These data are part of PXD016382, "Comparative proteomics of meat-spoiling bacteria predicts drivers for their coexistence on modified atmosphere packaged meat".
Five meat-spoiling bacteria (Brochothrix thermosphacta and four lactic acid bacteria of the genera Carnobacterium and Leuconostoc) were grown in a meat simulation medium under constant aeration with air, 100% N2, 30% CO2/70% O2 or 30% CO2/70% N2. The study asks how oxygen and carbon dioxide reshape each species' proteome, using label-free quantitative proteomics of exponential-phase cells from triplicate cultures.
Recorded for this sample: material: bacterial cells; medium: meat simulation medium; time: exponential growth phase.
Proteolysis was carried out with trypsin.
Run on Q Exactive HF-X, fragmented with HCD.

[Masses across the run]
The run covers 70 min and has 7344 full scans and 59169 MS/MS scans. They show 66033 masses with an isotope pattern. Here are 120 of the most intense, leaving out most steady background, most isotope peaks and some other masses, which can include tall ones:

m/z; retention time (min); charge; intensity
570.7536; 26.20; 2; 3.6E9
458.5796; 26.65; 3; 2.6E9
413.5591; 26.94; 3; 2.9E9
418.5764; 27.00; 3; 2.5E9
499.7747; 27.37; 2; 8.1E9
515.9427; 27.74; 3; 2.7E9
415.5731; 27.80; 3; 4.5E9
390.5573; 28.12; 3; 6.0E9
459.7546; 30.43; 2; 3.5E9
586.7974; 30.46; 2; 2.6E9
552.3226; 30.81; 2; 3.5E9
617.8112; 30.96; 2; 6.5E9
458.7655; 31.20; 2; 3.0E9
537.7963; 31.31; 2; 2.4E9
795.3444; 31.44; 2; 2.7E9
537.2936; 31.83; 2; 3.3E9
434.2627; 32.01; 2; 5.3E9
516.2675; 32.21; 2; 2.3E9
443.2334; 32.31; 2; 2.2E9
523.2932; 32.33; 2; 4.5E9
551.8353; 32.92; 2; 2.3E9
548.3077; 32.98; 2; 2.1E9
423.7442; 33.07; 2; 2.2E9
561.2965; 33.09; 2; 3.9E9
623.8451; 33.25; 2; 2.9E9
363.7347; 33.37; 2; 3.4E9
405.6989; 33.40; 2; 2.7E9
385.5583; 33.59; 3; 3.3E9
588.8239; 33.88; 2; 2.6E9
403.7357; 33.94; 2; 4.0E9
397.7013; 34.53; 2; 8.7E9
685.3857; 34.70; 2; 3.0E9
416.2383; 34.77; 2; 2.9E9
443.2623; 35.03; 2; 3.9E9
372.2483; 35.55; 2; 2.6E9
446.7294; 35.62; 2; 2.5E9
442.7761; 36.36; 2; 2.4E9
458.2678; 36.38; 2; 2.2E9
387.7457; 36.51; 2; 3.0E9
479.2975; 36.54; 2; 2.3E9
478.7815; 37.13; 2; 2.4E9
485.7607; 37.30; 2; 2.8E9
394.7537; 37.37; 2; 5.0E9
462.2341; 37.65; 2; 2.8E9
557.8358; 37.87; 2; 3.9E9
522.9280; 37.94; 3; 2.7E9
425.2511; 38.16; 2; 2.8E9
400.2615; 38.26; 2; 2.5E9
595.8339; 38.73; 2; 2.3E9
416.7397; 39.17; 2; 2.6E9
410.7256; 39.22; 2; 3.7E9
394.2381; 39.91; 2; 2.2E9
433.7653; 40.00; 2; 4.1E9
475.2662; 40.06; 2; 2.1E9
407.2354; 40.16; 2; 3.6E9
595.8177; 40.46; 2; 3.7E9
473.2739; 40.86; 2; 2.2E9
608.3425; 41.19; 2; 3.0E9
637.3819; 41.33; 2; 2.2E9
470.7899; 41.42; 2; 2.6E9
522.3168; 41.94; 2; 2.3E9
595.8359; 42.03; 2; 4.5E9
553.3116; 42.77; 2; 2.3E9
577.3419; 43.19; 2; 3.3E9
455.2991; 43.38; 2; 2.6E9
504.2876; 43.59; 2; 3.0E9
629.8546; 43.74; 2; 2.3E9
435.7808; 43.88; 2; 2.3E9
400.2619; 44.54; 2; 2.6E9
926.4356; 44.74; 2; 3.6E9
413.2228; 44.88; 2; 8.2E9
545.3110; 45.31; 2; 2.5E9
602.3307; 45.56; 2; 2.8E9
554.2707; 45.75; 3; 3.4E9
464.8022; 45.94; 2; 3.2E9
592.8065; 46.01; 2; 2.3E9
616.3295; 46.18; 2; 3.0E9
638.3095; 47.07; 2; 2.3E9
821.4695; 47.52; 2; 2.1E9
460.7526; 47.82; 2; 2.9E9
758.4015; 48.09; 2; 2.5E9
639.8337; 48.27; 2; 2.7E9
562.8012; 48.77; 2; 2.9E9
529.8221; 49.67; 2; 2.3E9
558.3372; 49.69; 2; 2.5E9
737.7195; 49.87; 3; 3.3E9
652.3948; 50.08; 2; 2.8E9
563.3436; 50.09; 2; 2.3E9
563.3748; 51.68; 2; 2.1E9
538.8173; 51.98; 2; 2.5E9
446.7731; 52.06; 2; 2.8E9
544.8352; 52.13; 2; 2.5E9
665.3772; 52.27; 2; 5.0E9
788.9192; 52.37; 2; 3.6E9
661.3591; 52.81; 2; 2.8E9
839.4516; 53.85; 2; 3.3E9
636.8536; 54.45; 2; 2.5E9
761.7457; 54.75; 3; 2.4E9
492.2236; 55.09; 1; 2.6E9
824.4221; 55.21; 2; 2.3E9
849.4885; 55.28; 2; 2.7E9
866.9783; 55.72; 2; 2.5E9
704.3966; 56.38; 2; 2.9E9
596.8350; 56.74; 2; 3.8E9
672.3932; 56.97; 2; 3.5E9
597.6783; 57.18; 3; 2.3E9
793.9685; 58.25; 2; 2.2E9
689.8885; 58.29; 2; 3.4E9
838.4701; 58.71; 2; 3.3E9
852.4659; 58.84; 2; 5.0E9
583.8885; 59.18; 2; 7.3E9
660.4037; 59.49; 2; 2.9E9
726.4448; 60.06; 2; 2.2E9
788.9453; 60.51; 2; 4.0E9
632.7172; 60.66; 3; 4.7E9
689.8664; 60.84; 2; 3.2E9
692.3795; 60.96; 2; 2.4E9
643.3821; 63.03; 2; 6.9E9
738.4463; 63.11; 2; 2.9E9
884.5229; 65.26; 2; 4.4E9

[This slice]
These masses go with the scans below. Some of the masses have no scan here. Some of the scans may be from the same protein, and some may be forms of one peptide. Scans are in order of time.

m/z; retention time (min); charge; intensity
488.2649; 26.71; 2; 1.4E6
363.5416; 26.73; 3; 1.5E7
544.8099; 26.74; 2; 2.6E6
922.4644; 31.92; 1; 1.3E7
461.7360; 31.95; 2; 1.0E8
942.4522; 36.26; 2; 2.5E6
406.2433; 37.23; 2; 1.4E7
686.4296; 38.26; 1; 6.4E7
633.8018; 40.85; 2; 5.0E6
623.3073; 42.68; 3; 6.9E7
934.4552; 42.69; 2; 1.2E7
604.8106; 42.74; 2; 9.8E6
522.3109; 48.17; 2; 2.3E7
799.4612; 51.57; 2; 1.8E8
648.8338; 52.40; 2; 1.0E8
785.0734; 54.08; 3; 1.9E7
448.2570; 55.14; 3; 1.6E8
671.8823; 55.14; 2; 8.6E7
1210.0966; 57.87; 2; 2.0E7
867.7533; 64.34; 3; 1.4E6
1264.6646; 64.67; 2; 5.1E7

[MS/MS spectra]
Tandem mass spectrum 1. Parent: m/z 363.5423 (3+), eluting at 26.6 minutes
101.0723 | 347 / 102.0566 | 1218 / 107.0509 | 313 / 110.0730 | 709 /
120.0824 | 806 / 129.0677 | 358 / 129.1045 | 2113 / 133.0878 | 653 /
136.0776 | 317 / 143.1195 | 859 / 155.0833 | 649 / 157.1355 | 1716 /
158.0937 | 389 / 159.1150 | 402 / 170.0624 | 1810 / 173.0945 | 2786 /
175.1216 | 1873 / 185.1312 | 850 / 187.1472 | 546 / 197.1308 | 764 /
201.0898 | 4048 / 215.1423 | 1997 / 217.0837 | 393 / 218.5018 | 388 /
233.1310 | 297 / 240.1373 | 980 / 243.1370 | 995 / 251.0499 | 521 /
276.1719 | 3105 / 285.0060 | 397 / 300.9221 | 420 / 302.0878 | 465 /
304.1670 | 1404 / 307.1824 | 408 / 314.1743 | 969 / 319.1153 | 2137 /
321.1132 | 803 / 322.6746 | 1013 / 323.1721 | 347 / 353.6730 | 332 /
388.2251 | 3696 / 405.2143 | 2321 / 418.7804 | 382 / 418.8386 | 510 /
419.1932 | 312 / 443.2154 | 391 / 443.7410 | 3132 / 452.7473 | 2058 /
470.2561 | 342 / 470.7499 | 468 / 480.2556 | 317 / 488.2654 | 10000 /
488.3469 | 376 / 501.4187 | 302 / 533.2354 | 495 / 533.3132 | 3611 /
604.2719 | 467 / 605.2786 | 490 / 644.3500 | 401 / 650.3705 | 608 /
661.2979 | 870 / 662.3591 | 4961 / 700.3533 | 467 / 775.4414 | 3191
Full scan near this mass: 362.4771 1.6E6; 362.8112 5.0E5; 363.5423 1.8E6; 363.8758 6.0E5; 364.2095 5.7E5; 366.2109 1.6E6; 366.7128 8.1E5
Top hit: IAEIEKETR, near certain
Protein: Adenylosuccinate lyase (CNY62_09015, A0A1D2LXH2)
Annotated peaks:
* 102.0566 = Imm-E
* 157.1355 = a2
* 158.0937 = y1-NH3
* 173.0945 = int AE-CO
* 175.1216 = y1
* 185.1312 = b2
* 201.0898 = int AE
* 215.1423 = int EI-CO
* 243.1370 = int EI
* 276.1719 = y2
* 314.1743 = b3
* 322.6746 = y5-H2O^2+
* 323.1721 = y5-NH3^2+
* 388.2251 = y6^2+
* 405.2143 = y3
* 443.7410 = y7-H2O^2+
* 452.7473 = y7^2+
* 488.2654 = y8^2+
* 533.3132 = y4
* 644.3500 = y5-H2O
* 662.3591 = y5
* 775.4414 = y6

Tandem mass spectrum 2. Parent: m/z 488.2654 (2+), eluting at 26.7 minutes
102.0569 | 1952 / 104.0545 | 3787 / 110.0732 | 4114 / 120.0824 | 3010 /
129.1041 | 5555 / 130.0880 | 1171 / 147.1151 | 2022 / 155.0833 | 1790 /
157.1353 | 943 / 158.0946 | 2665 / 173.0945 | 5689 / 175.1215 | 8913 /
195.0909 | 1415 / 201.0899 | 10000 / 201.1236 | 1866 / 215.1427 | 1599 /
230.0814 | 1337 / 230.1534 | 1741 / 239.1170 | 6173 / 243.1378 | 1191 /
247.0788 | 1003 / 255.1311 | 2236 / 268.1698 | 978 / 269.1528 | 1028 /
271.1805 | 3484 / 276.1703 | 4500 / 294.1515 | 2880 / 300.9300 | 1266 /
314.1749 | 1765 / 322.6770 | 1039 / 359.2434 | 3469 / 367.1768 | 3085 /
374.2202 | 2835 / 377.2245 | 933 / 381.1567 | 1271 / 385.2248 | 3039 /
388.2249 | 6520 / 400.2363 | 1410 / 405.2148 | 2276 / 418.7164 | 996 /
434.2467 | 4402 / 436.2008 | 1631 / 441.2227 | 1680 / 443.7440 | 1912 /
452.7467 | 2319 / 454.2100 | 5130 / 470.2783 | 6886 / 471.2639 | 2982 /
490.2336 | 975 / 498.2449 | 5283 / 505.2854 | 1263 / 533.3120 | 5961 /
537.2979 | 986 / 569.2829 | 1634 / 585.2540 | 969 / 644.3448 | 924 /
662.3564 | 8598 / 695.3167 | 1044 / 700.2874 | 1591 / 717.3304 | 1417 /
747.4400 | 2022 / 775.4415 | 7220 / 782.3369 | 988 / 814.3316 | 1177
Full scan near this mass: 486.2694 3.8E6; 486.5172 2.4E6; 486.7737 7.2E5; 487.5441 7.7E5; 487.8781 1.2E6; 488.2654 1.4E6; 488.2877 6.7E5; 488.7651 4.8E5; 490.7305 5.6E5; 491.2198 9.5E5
Compared with scan 1, the neutral mass is about 113.09 Da lighter. The two peak together, so the shorter may have broken off the longer in the ion source. Recurring here: scan 1's y1, y2, y3, y4, y5, y6, y6^2+ and y7^2+. Shifted by that mass: that scan's b3 to 201.0899 (b2 here).
Top hit: AEIEKETR, near certain
Protein: Adenylosuccinate lyase (CNY62_09015, A0A1D2LXH2)
Annotated peaks:
* 102.0569 = Imm-E
* 158.0946 = y1-NH3
* 173.0945 = a2
* 175.1215 = y1
* 201.0899 = b2
* 276.1703 = y2
* 314.1749 = b3
* 322.6770 = y5-H2O^2+
* 388.2249 = y6^2+
* 405.2148 = y3
* 443.7440 = y7-H2O^2+
* 452.7467 = y7^2+
* 533.3120 = y4
* 644.3448 = y5-H2O
* 662.3564 = y5
* 775.4415 = y6

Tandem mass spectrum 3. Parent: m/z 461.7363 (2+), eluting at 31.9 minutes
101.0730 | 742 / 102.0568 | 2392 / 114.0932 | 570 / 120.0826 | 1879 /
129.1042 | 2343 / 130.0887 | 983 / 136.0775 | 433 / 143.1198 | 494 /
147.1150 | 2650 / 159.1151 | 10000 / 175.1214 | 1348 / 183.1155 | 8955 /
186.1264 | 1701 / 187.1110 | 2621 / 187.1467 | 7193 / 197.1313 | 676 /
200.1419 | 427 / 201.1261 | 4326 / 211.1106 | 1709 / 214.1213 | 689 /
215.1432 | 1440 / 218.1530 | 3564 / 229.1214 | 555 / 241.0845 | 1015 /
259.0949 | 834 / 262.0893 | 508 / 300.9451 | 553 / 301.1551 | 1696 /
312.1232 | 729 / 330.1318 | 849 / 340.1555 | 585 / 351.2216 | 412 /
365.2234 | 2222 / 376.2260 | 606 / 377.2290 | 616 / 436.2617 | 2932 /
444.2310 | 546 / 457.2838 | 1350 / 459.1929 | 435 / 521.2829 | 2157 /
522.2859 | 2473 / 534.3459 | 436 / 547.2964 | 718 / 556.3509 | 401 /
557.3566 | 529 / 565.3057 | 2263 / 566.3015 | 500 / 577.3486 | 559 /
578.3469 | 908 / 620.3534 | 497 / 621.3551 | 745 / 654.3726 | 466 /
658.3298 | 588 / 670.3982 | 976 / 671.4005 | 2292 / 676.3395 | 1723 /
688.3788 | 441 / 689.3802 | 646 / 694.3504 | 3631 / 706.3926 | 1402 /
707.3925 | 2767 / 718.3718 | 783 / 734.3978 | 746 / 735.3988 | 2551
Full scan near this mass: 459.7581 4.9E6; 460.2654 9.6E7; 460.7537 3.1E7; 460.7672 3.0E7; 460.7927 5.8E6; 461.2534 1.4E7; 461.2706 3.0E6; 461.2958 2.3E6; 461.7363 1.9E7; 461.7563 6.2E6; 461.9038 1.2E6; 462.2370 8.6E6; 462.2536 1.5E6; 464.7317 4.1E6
Top hit: EVEEAFAK, near certain
Protein: Adenylosuccinate lyase (CNY62_09015, A0A1D2LXH2)
Annotated peaks:
* 102.0568 = a1
* 120.0826 = Imm-F
* 129.1042 = y1-H2O
* 130.0887 = y1-NH3
* 147.1150 = y1
* 200.1419 = y2-H2O
* 201.1261 = a2
* 211.1106 = b2-H2O
* 218.1530 = y2
* 229.1214 = b2
* 312.1232 = int EEA-H2O
* 330.1318 = int EEA
* 340.1555 = b3-H2O
* 365.2234 = y3
* 436.2617 = y4
* 547.2964 = y5-H2O
* 565.3057 = y5
* 676.3395 = y6-H2O
* 694.3504 = y6

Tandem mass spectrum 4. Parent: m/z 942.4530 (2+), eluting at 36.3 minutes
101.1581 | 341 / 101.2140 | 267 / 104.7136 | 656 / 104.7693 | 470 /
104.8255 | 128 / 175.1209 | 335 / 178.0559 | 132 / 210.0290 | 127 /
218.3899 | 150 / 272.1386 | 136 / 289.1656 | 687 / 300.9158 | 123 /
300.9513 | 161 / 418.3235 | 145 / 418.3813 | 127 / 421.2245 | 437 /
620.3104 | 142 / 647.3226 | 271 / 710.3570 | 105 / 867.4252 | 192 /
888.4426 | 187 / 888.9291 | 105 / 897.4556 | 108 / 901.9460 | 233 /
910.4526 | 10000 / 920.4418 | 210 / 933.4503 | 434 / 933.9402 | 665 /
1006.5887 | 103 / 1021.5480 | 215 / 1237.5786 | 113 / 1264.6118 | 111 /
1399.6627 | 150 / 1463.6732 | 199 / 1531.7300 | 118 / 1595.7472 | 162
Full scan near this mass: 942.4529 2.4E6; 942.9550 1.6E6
Top hit: YTRPEM[+15.9949]GNIWTTENR, very likely
Protein: Adenylosuccinate lyase (CNY62_09015, A0A1D2LXH2)
Annotated peaks:
* 175.1209 = y1
* 272.1386 = y2-NH3
* 289.1656 = y2
* 421.2245 = b3
* 620.3104 = y5
* 647.3226 = b5
* 910.4526 = precursor-CH4SO^2+
* 933.4503 = precursor-H2O^2+
* 933.9402 = precursor-NH3^2+
* 1237.5786 = y10
* 1463.6732 = y12
* 1531.7300 = b13-CH4SO
* 1595.7472 = b13

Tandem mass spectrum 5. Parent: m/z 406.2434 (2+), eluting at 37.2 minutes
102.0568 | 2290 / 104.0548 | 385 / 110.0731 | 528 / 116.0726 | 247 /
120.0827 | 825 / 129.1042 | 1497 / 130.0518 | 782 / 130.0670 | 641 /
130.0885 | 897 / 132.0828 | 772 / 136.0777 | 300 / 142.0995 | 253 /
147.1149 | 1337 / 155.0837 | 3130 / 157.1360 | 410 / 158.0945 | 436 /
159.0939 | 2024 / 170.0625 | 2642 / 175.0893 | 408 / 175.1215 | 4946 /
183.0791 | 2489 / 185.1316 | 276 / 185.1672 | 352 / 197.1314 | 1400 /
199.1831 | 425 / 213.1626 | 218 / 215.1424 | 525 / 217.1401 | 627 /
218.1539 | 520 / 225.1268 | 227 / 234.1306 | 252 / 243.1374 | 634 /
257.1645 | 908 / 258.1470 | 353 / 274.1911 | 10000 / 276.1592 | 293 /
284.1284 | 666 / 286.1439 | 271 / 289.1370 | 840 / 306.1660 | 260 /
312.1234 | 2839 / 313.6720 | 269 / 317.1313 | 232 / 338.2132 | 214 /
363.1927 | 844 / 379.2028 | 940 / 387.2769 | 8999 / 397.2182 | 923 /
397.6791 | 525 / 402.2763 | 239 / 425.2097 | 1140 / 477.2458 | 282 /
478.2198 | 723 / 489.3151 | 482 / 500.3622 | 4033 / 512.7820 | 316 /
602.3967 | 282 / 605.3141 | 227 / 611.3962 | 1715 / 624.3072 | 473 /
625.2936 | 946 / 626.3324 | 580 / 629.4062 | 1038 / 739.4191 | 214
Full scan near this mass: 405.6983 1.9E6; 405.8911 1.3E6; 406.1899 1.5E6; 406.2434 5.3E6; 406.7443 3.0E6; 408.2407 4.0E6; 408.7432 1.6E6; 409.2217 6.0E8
Top hit: E[-18.0106]AELIVR, toss-up / EAE[-18.0106]LIVR, long shot
The doubt is over which residue is modified.
Protein: Septum formation initiator (CNY62_02145, A0A1D2KQ02)
Annotated peaks for the first candidate:
* 102.0568 = Imm-E
* 155.0837 = a2
* 158.0945 = y1-NH3
* 175.1215 = y1
* 183.0791 = b2
* 185.1672 = int IV-CO
* 213.1626 = int IV
* 215.1424 = int EL-CO
* 225.1268 = int EL-H2O
* 243.1374 = int EL
* 257.1645 = y2-NH3
* 274.1911 = y2
* 284.1284 = a3
* 312.1234 = b3
* 387.2769 = y3
* 425.2097 = b4
* 500.3622 = y4
* 611.3962 = y5-H2O
* 629.4062 = y5

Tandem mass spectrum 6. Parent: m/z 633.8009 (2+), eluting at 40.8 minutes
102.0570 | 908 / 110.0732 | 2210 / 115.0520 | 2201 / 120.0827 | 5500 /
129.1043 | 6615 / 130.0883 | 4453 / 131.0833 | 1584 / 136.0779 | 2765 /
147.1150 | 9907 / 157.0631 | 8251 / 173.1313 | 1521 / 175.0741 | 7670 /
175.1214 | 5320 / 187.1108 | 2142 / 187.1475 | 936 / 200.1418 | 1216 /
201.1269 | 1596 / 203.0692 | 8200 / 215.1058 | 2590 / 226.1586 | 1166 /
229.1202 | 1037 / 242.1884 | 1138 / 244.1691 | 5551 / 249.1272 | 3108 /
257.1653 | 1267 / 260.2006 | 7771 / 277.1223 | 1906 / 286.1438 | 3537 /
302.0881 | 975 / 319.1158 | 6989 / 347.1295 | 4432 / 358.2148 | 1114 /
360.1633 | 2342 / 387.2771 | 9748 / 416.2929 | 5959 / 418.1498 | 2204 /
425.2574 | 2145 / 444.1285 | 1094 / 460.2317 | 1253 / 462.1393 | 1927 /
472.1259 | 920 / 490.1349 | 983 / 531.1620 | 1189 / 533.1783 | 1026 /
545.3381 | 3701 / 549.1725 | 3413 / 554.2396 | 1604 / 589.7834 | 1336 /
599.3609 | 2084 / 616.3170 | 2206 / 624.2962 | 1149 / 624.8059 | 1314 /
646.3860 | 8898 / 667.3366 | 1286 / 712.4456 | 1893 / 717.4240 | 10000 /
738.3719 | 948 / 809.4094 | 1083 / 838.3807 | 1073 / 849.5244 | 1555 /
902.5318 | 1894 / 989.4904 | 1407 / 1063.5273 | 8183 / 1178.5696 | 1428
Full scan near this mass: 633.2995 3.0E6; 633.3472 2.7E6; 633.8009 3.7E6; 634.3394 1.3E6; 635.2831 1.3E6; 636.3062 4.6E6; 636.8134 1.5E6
Top hit: not identified

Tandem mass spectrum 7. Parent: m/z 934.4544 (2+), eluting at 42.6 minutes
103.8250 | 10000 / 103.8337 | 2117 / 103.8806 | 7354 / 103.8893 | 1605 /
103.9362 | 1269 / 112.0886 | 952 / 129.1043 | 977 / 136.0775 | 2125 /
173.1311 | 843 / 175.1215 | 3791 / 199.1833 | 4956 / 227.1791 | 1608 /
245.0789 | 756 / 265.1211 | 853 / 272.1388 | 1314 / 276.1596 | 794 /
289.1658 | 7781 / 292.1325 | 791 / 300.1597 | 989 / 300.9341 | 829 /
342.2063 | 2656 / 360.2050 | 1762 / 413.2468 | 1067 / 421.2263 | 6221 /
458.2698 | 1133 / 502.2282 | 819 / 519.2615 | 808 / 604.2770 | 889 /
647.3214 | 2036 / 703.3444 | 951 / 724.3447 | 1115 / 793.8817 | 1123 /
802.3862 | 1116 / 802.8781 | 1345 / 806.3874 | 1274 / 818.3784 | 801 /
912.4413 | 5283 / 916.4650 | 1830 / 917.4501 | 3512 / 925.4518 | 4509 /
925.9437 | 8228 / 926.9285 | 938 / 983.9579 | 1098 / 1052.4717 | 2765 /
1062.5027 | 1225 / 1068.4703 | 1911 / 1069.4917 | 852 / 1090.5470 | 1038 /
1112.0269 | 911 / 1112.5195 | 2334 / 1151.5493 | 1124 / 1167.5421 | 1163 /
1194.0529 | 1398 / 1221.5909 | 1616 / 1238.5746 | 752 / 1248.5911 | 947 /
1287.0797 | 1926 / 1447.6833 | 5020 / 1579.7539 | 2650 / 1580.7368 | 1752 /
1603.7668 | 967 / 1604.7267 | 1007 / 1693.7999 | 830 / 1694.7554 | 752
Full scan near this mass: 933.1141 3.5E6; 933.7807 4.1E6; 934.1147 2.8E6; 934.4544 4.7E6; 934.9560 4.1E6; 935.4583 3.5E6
Against scan 4, the neutral mass is about 16.00 Da lighter. Recurring here: scan 4's b3, b5, y1 and y2. Moved by the same mass: scan 4's b13 to 1579.7539, y10 to 1221.5909, y12 to 1447.6833.
Top hit: YTRPEMGNIWTTENR, near certain
Protein: Adenylosuccinate lyase (CNY62_09015, A0A1D2LXH2)
Annotated peaks:
* 112.0886 = Imm-R-NH3
* 136.0775 = Imm-Y
* 175.1215 = y1
* 265.1211 = b2
* 272.1388 = y2-NH3
* 289.1658 = y2
* 421.2263 = b3
* 502.2282 = y4-NH3
* 519.2615 = y4
* 647.3214 = b5
* 724.3447 = y12^2+
* 793.8817 = y13-NH3^2+
* 802.3862 = y13^2+
* 806.3874 = y6
* 925.4518 = precursor-H2O^2+
* 925.9437 = precursor-NH3^2+
* 1062.5027 = b9
* 1090.5470 = y9
* 1221.5909 = y10
* 1248.5911 = b10
* 1447.6833 = y12
* 1579.7539 = b13
* 1603.7668 = y13
* 1693.7999 = b14

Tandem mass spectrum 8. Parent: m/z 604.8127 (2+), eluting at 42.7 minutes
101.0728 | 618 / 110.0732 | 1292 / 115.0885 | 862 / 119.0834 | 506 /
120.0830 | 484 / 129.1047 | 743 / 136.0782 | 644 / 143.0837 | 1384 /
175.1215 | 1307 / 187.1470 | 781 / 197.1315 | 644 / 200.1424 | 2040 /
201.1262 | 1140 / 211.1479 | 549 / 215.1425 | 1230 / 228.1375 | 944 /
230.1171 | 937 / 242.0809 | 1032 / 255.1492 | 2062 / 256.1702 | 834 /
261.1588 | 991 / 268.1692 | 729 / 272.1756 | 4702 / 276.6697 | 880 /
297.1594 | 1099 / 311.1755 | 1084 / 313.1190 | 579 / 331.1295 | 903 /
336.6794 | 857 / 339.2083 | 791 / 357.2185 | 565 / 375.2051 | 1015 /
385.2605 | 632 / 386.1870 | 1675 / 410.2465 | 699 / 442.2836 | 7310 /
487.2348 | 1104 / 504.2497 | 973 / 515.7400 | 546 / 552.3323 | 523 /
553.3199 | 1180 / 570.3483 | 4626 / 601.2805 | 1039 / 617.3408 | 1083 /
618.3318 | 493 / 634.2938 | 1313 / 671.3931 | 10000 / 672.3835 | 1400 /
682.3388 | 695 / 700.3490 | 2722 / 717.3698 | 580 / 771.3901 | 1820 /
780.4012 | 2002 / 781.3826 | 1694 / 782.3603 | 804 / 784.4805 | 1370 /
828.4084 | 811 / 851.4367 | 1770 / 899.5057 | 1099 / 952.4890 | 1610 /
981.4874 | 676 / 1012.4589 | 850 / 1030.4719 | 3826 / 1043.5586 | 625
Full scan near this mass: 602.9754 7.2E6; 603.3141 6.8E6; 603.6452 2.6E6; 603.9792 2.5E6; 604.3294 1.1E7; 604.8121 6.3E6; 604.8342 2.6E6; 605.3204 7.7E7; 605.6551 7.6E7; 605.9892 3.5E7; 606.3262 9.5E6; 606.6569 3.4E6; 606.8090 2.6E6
Top hit: NLTVFPENM[+15.9949]K, very likely
Protein: Adenylosuccinate lyase (CNY62_09015, A0A1D2LXH2)
Annotated peaks:
* 120.0830 = Imm-F
* 200.1424 = a2
* 228.1375 = b2
* 311.1755 = b3-H2O
* 410.2465 = b4-H2O
* 634.2938 = y5
* 672.3835 = b6
* 981.4874 = y8

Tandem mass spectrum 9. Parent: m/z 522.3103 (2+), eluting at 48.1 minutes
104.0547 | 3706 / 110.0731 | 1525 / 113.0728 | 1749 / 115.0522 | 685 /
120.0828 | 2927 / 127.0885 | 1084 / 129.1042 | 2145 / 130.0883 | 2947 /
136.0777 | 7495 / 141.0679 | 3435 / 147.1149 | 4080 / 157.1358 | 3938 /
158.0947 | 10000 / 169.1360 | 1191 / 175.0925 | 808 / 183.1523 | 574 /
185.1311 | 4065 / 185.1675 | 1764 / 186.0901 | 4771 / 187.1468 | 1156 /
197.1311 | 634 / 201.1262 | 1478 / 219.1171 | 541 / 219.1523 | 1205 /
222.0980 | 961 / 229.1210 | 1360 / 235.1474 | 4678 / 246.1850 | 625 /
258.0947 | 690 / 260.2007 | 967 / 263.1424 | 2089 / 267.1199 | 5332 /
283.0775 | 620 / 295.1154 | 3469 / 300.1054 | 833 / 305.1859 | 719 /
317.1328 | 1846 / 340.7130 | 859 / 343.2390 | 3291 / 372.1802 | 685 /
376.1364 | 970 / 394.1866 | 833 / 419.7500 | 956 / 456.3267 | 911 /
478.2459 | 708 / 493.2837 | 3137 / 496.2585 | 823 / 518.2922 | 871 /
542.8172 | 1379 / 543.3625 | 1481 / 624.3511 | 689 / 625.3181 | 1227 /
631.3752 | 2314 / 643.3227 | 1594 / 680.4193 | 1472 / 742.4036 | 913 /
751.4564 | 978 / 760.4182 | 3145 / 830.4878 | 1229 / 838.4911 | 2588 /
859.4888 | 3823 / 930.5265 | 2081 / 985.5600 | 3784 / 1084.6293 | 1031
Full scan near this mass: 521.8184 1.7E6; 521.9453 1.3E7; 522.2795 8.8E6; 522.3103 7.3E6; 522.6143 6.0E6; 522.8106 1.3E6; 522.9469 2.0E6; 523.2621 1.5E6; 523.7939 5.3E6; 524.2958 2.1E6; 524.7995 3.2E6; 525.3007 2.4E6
Top hit: LAVEIEELK, near certain
Protein: Septum formation initiator (CNY62_02145, A0A1D2KQ02)
Annotated peaks:
* 129.1042 = y1-H2O
* 130.0883 = y1-NH3
* 147.1149 = y1
* 157.1358 = a2
* 185.1311 = b2
* 260.2007 = y2
* 372.1802 = int EIE
* 518.2922 = y4
* 631.3752 = y5
* 742.4036 = y6-H2O
* 760.4182 = y6
* 859.4888 = y7
* 930.5265 = y8
Probably mixed in: NAMYVFSAHSLPVK, 3+, precursor 521.95. Ions: b2 186.0901, y2 246.1850, b3 317.1328, y3 343.2390, y4 456.3267, y6 680.4193, y7 751.4564, y8 838.4911, y9 985.5600, y10 1084.6293

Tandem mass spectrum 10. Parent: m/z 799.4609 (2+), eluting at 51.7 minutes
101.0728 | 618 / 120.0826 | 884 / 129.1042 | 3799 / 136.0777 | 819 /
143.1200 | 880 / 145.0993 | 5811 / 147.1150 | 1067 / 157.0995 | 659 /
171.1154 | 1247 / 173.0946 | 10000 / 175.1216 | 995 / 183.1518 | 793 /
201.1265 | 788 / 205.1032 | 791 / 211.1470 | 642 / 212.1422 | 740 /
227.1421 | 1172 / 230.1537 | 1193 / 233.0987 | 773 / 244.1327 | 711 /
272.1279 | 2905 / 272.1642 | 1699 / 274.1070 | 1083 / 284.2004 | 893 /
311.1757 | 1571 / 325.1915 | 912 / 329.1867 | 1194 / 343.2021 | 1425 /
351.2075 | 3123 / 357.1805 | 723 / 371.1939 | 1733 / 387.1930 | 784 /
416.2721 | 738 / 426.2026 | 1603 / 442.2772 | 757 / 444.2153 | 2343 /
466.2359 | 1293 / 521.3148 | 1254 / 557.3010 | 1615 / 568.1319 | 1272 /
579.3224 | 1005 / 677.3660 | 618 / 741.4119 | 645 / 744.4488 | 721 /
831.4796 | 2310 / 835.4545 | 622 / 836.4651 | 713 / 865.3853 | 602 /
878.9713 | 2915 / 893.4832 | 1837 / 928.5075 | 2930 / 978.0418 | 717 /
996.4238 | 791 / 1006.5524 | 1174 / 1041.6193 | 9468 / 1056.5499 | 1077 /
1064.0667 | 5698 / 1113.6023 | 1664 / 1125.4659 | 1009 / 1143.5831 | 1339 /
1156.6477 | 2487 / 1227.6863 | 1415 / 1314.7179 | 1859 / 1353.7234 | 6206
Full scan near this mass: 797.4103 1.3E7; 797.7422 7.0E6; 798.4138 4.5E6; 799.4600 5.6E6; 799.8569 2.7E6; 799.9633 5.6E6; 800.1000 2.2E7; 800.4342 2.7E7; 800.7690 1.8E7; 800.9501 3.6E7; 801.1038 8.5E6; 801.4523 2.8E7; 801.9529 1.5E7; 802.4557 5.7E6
Top hit: IGISADPISTQVLQR, near certain
Protein: Adenylosuccinate lyase (CNY62_09015, A0A1D2LXH2)
Annotated peaks:
* 101.0728 = Imm-Q
* 143.1200 = a2
* 171.1154 = b2
* 175.1216 = y1
* 272.1642 = int ISA
* 274.1070 = int SAD
* 284.2004 = b3
* 311.1757 = int TQV-H2O
* 329.1867 = int TQV
* 387.1930 = int ISAD
* 416.2721 = y3
* 442.2772 = b5
* 521.3148 = y9^2+
* 557.3010 = b6
* 744.4488 = y6
* 831.4796 = y7
* 836.4651 = b9-H2O
* 1041.6193 = y9
* 1156.6477 = y10
* 1227.6863 = y11
* 1314.7179 = y12

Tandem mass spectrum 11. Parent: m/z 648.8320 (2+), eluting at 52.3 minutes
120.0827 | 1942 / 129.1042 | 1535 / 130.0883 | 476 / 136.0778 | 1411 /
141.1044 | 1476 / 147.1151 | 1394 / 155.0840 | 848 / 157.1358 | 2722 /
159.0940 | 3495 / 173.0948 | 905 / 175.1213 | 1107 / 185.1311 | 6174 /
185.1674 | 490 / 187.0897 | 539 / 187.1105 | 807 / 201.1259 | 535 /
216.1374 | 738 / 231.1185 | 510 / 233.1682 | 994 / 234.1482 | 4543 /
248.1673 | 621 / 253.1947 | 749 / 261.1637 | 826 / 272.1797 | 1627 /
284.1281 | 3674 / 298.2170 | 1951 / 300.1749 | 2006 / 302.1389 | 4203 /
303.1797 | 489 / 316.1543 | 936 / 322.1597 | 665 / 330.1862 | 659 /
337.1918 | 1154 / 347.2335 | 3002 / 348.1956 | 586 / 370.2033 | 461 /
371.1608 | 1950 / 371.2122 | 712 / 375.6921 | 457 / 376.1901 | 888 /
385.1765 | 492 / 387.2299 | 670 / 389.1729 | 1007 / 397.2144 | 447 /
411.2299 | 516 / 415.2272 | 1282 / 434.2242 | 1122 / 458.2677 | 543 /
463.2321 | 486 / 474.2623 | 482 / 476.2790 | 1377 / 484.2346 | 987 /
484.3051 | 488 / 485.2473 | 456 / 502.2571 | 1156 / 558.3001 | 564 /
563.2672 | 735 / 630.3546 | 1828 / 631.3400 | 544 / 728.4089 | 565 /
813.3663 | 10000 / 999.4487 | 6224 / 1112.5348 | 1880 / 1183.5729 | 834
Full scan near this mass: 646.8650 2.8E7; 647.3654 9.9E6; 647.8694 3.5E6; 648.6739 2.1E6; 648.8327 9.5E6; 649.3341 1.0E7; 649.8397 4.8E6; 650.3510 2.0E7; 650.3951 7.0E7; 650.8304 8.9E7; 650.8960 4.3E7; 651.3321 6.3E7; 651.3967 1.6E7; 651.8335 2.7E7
Top hit: LALWYSEMQR, near certain
Protein: Adenylosuccinate lyase (CNY62_09015, A0A1D2LXH2)
Annotated peaks:
* 136.0778 = Imm-Y
* 157.1358 = a2
* 159.0940 = Imm-W
* 175.1213 = y1
* 185.1311 = b2
* 272.1797 = int LW-CO
* 298.2170 = b3
* 300.1749 = int LW
* 303.1797 = y2
* 371.2122 = int ALW
* 434.2242 = y3
* 563.2672 = y4
* 813.3663 = y6
* 999.4487 = y7
* 1112.5348 = y8
* 1183.5729 = y9

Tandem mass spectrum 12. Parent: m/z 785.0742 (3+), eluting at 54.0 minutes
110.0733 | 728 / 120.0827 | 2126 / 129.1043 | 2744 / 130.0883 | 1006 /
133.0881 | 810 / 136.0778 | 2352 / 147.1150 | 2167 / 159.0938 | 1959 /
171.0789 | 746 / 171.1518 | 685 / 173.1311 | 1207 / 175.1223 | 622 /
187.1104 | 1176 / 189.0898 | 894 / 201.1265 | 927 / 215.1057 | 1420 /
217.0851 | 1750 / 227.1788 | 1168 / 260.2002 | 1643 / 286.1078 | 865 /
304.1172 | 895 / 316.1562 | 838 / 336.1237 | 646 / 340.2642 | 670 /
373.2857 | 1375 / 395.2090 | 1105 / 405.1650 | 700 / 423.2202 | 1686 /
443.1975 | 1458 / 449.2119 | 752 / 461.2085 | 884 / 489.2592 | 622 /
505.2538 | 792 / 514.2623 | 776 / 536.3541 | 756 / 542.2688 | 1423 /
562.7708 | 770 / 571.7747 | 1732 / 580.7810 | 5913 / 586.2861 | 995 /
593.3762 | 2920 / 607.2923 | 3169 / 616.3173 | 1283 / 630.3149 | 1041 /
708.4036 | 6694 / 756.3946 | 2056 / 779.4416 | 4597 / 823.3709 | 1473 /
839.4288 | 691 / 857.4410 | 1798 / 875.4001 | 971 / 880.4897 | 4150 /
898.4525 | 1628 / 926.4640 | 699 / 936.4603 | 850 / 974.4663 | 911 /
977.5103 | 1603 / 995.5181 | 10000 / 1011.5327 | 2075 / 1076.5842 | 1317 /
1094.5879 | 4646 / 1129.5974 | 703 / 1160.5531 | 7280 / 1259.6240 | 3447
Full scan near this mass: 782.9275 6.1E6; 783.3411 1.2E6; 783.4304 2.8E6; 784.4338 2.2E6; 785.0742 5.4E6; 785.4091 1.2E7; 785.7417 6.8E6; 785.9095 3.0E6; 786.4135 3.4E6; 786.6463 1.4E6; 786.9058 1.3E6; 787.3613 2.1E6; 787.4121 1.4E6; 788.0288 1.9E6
Top hit: WVHYGLTSTDVVDTAN[+0.9840]GYLLK, near certain
Protein: Adenylosuccinate lyase (CNY62_09015, A0A1D2LXH2)
Annotated peaks:
* 110.0733 = Imm-H
* 129.1043 = y1-H2O
* 130.0883 = y1-NH3
* 136.0778 = Imm-Y
* 147.1150 = y1
* 159.0938 = Imm-W
* 171.0789 = int TS-H2O
* 187.1104 = int DV-CO
* 189.0898 = int TS
* 215.1057 = int DV
* 217.0851 = int TD
* 227.1788 = int LL
* 260.2002 = y2
* 286.1078 = int STD-H2O
* 304.1172 = int STD
* 316.1562 = int TDV
* 336.1237 = int N[+0.9840]GY
* 373.2857 = y3
* 405.1650 = int TSTD
* 423.2202 = b3
* 449.2119 = int N[+0.9840]GYL
* 489.2592 = y9-H2O^2+
* 514.2623 = b9-H2O^2+
* 536.3541 = y4
* 571.7747 = b10-H2O^2+
* 580.7810 = b10^2+
* 586.2861 = b4
* 593.3762 = y5
* 630.3149 = b11^2+
* 708.4036 = y6
* 756.3946 = b6
* 779.4416 = y7
* 839.4288 = b7-H2O
* 857.4410 = b7
* 880.4897 = y8
* 926.4640 = b8-H2O
* 977.5103 = y9-H2O
* 995.5181 = y9
* 1076.5842 = y10-H2O
* 1094.5879 = y10
* 1160.5531 = b10
* 1259.6240 = b11

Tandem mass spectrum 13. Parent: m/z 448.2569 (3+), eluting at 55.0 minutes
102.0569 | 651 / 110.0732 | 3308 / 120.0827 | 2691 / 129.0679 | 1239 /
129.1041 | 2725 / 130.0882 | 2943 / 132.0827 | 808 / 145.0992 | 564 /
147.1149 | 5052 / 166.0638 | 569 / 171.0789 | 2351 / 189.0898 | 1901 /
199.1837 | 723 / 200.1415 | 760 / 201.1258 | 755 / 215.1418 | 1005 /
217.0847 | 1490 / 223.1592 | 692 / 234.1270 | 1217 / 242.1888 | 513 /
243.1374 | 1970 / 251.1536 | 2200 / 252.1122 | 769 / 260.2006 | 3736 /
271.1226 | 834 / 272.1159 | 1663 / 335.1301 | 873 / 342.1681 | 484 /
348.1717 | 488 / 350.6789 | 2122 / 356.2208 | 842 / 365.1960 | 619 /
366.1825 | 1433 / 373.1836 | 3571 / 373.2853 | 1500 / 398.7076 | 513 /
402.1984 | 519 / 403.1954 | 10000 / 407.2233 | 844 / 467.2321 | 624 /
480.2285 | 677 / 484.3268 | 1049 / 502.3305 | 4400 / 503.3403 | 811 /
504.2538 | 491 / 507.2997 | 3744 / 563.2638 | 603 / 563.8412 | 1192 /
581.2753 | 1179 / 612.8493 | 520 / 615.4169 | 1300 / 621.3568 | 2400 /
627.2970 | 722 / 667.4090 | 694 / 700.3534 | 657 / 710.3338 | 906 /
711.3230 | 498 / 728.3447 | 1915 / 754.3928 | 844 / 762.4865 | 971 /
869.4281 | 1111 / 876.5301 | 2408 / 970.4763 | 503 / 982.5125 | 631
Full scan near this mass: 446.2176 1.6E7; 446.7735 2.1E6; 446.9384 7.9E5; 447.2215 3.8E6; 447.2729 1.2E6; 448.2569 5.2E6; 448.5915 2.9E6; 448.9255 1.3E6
Top hit: TDLHNFIEIIK, near certain
Protein: Adenylosuccinate lyase (CNY62_09015, A0A1D2LXH2)
Annotated peaks:
* 102.0569 = Imm-E
* 110.0732 = Imm-H
* 120.0827 = Imm-F
* 129.1041 = y1-H2O
* 130.0882 = y1-NH3
* 147.1149 = y1
* 189.0898 = a2
* 215.1418 = int IE-CO
* 217.0847 = b2
* 223.1592 = int LH-CO
* 242.1888 = y2-H2O
* 243.1374 = int IE
* 251.1536 = int LH
* 252.1122 = int HN
* 260.2006 = y2
* 356.2208 = int IEI
* 365.1960 = int LHN
* 366.1825 = int DLH
* 373.2853 = y3
* 467.2321 = b4
* 480.2285 = int DLHN
* 502.3305 = y4
* 504.2538 = int NFIE
* 507.2997 = y8^2+
* 563.2638 = b5-H2O
* 563.8412 = y9^2+
* 581.2753 = b5
* 612.8493 = y10-NH3^2+
* 615.4169 = y5
* 621.3568 = y10^2+
* 700.3534 = a6
* 710.3338 = b6-H2O
* 711.3230 = b6-NH3
* 728.3447 = b6
* 762.4865 = y6
* 876.5301 = y7
* 970.4763 = b8

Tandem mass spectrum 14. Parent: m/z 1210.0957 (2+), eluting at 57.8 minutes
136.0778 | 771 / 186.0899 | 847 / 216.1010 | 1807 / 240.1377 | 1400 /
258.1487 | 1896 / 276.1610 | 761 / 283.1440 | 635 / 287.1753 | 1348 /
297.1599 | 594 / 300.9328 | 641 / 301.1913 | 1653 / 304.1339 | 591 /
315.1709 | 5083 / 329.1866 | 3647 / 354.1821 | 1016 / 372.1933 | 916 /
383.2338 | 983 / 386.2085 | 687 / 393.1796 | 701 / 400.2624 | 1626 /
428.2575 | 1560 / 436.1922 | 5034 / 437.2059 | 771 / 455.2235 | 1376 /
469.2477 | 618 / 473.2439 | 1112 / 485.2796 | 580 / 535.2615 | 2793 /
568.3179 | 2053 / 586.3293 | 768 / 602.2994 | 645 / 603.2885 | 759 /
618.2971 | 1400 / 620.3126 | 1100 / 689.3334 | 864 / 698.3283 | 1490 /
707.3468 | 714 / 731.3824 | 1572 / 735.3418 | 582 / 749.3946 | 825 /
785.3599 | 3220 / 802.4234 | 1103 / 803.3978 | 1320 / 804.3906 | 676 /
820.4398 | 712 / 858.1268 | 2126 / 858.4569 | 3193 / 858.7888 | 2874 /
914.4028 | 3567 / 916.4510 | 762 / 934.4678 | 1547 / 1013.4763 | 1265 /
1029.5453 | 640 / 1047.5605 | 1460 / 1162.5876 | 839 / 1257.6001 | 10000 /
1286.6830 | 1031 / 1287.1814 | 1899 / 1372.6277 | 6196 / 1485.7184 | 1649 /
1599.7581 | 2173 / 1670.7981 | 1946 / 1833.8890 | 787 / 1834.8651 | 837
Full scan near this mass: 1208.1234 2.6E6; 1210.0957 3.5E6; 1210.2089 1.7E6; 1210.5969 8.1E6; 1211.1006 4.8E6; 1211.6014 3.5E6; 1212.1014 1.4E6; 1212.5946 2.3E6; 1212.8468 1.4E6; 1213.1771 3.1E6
Top hit: ISGAVGTYANIDPFVESYVC[+57.0215]EK, near certain
Protein: Adenylosuccinate lyase (CNY62_09015, A0A1D2LXH2)
Annotated peaks:
* 136.0778 = Imm-Y
* 186.0899 = int AN
* 216.1010 = int SGA
* 240.1377 = b3-H2O
* 258.1487 = b3
* 276.1610 = y2
* 301.1913 = a4
* 315.1709 = int SGAV
* 329.1866 = b4
* 393.1796 = int GTYA
* 400.2624 = a5
* 428.2575 = b5
* 436.1922 = y3
* 473.2439 = int IDPF
* 485.2796 = b6
* 535.2615 = y4
* 568.3179 = b7-H2O
* 586.3293 = b7
* 698.3283 = y5
* 731.3824 = b8-H2O
* 749.3946 = b8
* 785.3599 = y6
* 802.4234 = b9-H2O
* 914.4028 = y7
* 934.4678 = b10
* 1013.4763 = y8
* 1029.5453 = b11-H2O
* 1047.5605 = b11
* 1162.5876 = b12
* 1257.6001 = y10
* 1372.6277 = y11
* 1485.7184 = y12
* 1599.7581 = y13
* 1670.7981 = y14

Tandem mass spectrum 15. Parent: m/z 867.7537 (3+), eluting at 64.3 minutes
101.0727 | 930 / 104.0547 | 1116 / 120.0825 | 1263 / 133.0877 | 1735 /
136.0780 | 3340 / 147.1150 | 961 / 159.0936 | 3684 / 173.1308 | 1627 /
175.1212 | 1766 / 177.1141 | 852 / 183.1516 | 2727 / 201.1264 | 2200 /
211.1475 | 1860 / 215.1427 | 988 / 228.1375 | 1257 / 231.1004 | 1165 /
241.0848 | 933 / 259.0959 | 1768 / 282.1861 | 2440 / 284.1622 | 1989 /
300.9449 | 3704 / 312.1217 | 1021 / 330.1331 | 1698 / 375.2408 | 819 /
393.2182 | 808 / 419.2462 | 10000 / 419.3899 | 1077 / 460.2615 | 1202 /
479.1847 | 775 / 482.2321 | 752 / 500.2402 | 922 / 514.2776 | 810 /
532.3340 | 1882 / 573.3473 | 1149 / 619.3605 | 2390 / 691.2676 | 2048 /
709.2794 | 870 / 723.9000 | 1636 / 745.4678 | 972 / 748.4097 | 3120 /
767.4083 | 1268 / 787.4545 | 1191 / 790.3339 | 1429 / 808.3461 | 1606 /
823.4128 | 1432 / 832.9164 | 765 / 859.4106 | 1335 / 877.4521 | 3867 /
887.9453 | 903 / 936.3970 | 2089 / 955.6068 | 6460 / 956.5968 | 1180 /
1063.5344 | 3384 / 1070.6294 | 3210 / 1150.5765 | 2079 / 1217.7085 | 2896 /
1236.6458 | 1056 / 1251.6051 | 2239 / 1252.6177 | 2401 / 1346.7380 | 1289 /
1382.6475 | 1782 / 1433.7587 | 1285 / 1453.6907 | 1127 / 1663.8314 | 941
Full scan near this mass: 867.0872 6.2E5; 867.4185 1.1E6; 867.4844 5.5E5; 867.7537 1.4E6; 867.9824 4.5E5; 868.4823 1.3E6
Top hit: EEAYDTVQPLAMTSWEESLPFR selected as M+2, near certain
Protein: Adenylosuccinate lyase (CNY62_09015, A0A1D2LXH2)
Annotated peaks:
* 101.0727 = Imm-Q
* 104.0547 = Imm-M
* 120.0825 = Imm-F
* 136.0780 = Imm-Y
* 159.0936 = Imm-W
* 173.1308 = int TV-CO
* 175.1212 = y1
* 183.1516 = int PL-CO
* 201.1264 = int TV
* 211.1475 = int PL
* 228.1375 = int VQ
* 231.1004 = a2
* 241.0848 = b2-H2O
* 259.0959 = b2
* 282.1861 = int PLA
* 312.1217 = b3-H2O
* 330.1331 = b3
* 419.2462 = y3
* 479.1847 = int EAYD
* 514.2776 = int PLAMT
* 532.3340 = y4
* 619.3605 = y5
* 691.2676 = b6-H2O
* 709.2794 = b6
* 748.4097 = y6
* 790.3339 = b7-H2O
* 808.3461 = b7
* 823.4128 = y14-H2O^2+
* 877.4521 = y7
* 887.9453 = y15-NH3^2+
* 936.3970 = b8
* 1063.5344 = y8
* 1150.5765 = y9
* 1251.6051 = y10
* 1252.6177 = y10 13C
* 1382.6475 = y11
* 1453.6907 = y12
* 1663.8314 = y14

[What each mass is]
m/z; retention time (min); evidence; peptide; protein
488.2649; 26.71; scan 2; AEIEKETR; Adenylosuccinate lyase (A0A1D2LXH2)
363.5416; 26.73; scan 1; IAEIEKETR; Adenylosuccinate lyase (A0A1D2LXH2)
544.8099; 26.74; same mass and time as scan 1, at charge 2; IAEIEKETR; Adenylosuccinate lyase (A0A1D2LXH2)
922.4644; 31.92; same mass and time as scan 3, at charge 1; EVEEAFAK; Adenylosuccinate lyase (A0A1D2LXH2)
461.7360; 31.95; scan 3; EVEEAFAK; Adenylosuccinate lyase (A0A1D2LXH2)
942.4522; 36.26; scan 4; YTRPEM[+15.9949]GNIWTTENR; Adenylosuccinate lyase (A0A1D2LXH2)
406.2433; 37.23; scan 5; E[-18.0106]AELIVR (site uncertain); Septum formation initiator (A0A1D2KQ02)
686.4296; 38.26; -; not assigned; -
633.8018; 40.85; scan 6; not assigned; -
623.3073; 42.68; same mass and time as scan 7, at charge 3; YTRPEMGNIWTTENR; Adenylosuccinate lyase (A0A1D2LXH2)
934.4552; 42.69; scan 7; YTRPEMGNIWTTENR; Adenylosuccinate lyase (A0A1D2LXH2)
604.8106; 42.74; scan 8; NLTVFPENM[+15.9949]K; Adenylosuccinate lyase (A0A1D2LXH2)
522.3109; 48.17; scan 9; LAVEIEELK; Septum formation initiator (A0A1D2KQ02)
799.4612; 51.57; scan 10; IGISADPISTQVLQR; Adenylosuccinate lyase (A0A1D2LXH2)
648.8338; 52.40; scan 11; LALWYSEMQR; Adenylosuccinate lyase (A0A1D2LXH2)
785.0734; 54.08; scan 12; WVHYGLTSTDVVDTAN[+0.9840]GYLLK; Adenylosuccinate lyase (A0A1D2LXH2)
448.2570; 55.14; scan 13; TDLHNFIEIIK; Adenylosuccinate lyase (A0A1D2LXH2)
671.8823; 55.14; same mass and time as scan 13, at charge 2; TDLHNFIEIIK; Adenylosuccinate lyase (A0A1D2LXH2)
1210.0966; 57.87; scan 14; ISGAVGTYANIDPFVESYVC[+57.0215]EK; Adenylosuccinate lyase (A0A1D2LXH2)
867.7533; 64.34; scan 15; EEAYDTVQPLAMTSWEESLPFR selected as M+2; Adenylosuccinate lyase (A0A1D2LXH2)
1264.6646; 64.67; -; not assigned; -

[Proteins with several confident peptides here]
- Scans 1, 2, 3, 4, 7, 8, 10, 11, 12, 13, 14 and 15: 11 peptides of Adenylosuccinate lyase (CNY62_09015, A0A1D2LXH2). These scans cover residues 5-19, 59-67, 87-107, 115-125, 154-163, 180-216, 250-257, 333-342 and 369-390 of its 433 residues.
- Scans 5 and 9: 2 peptides of Septum formation initiator (CNY62_02145, A0A1D2KQ02). These scans cover residues 88-94 and 114-122 of its 200 residues.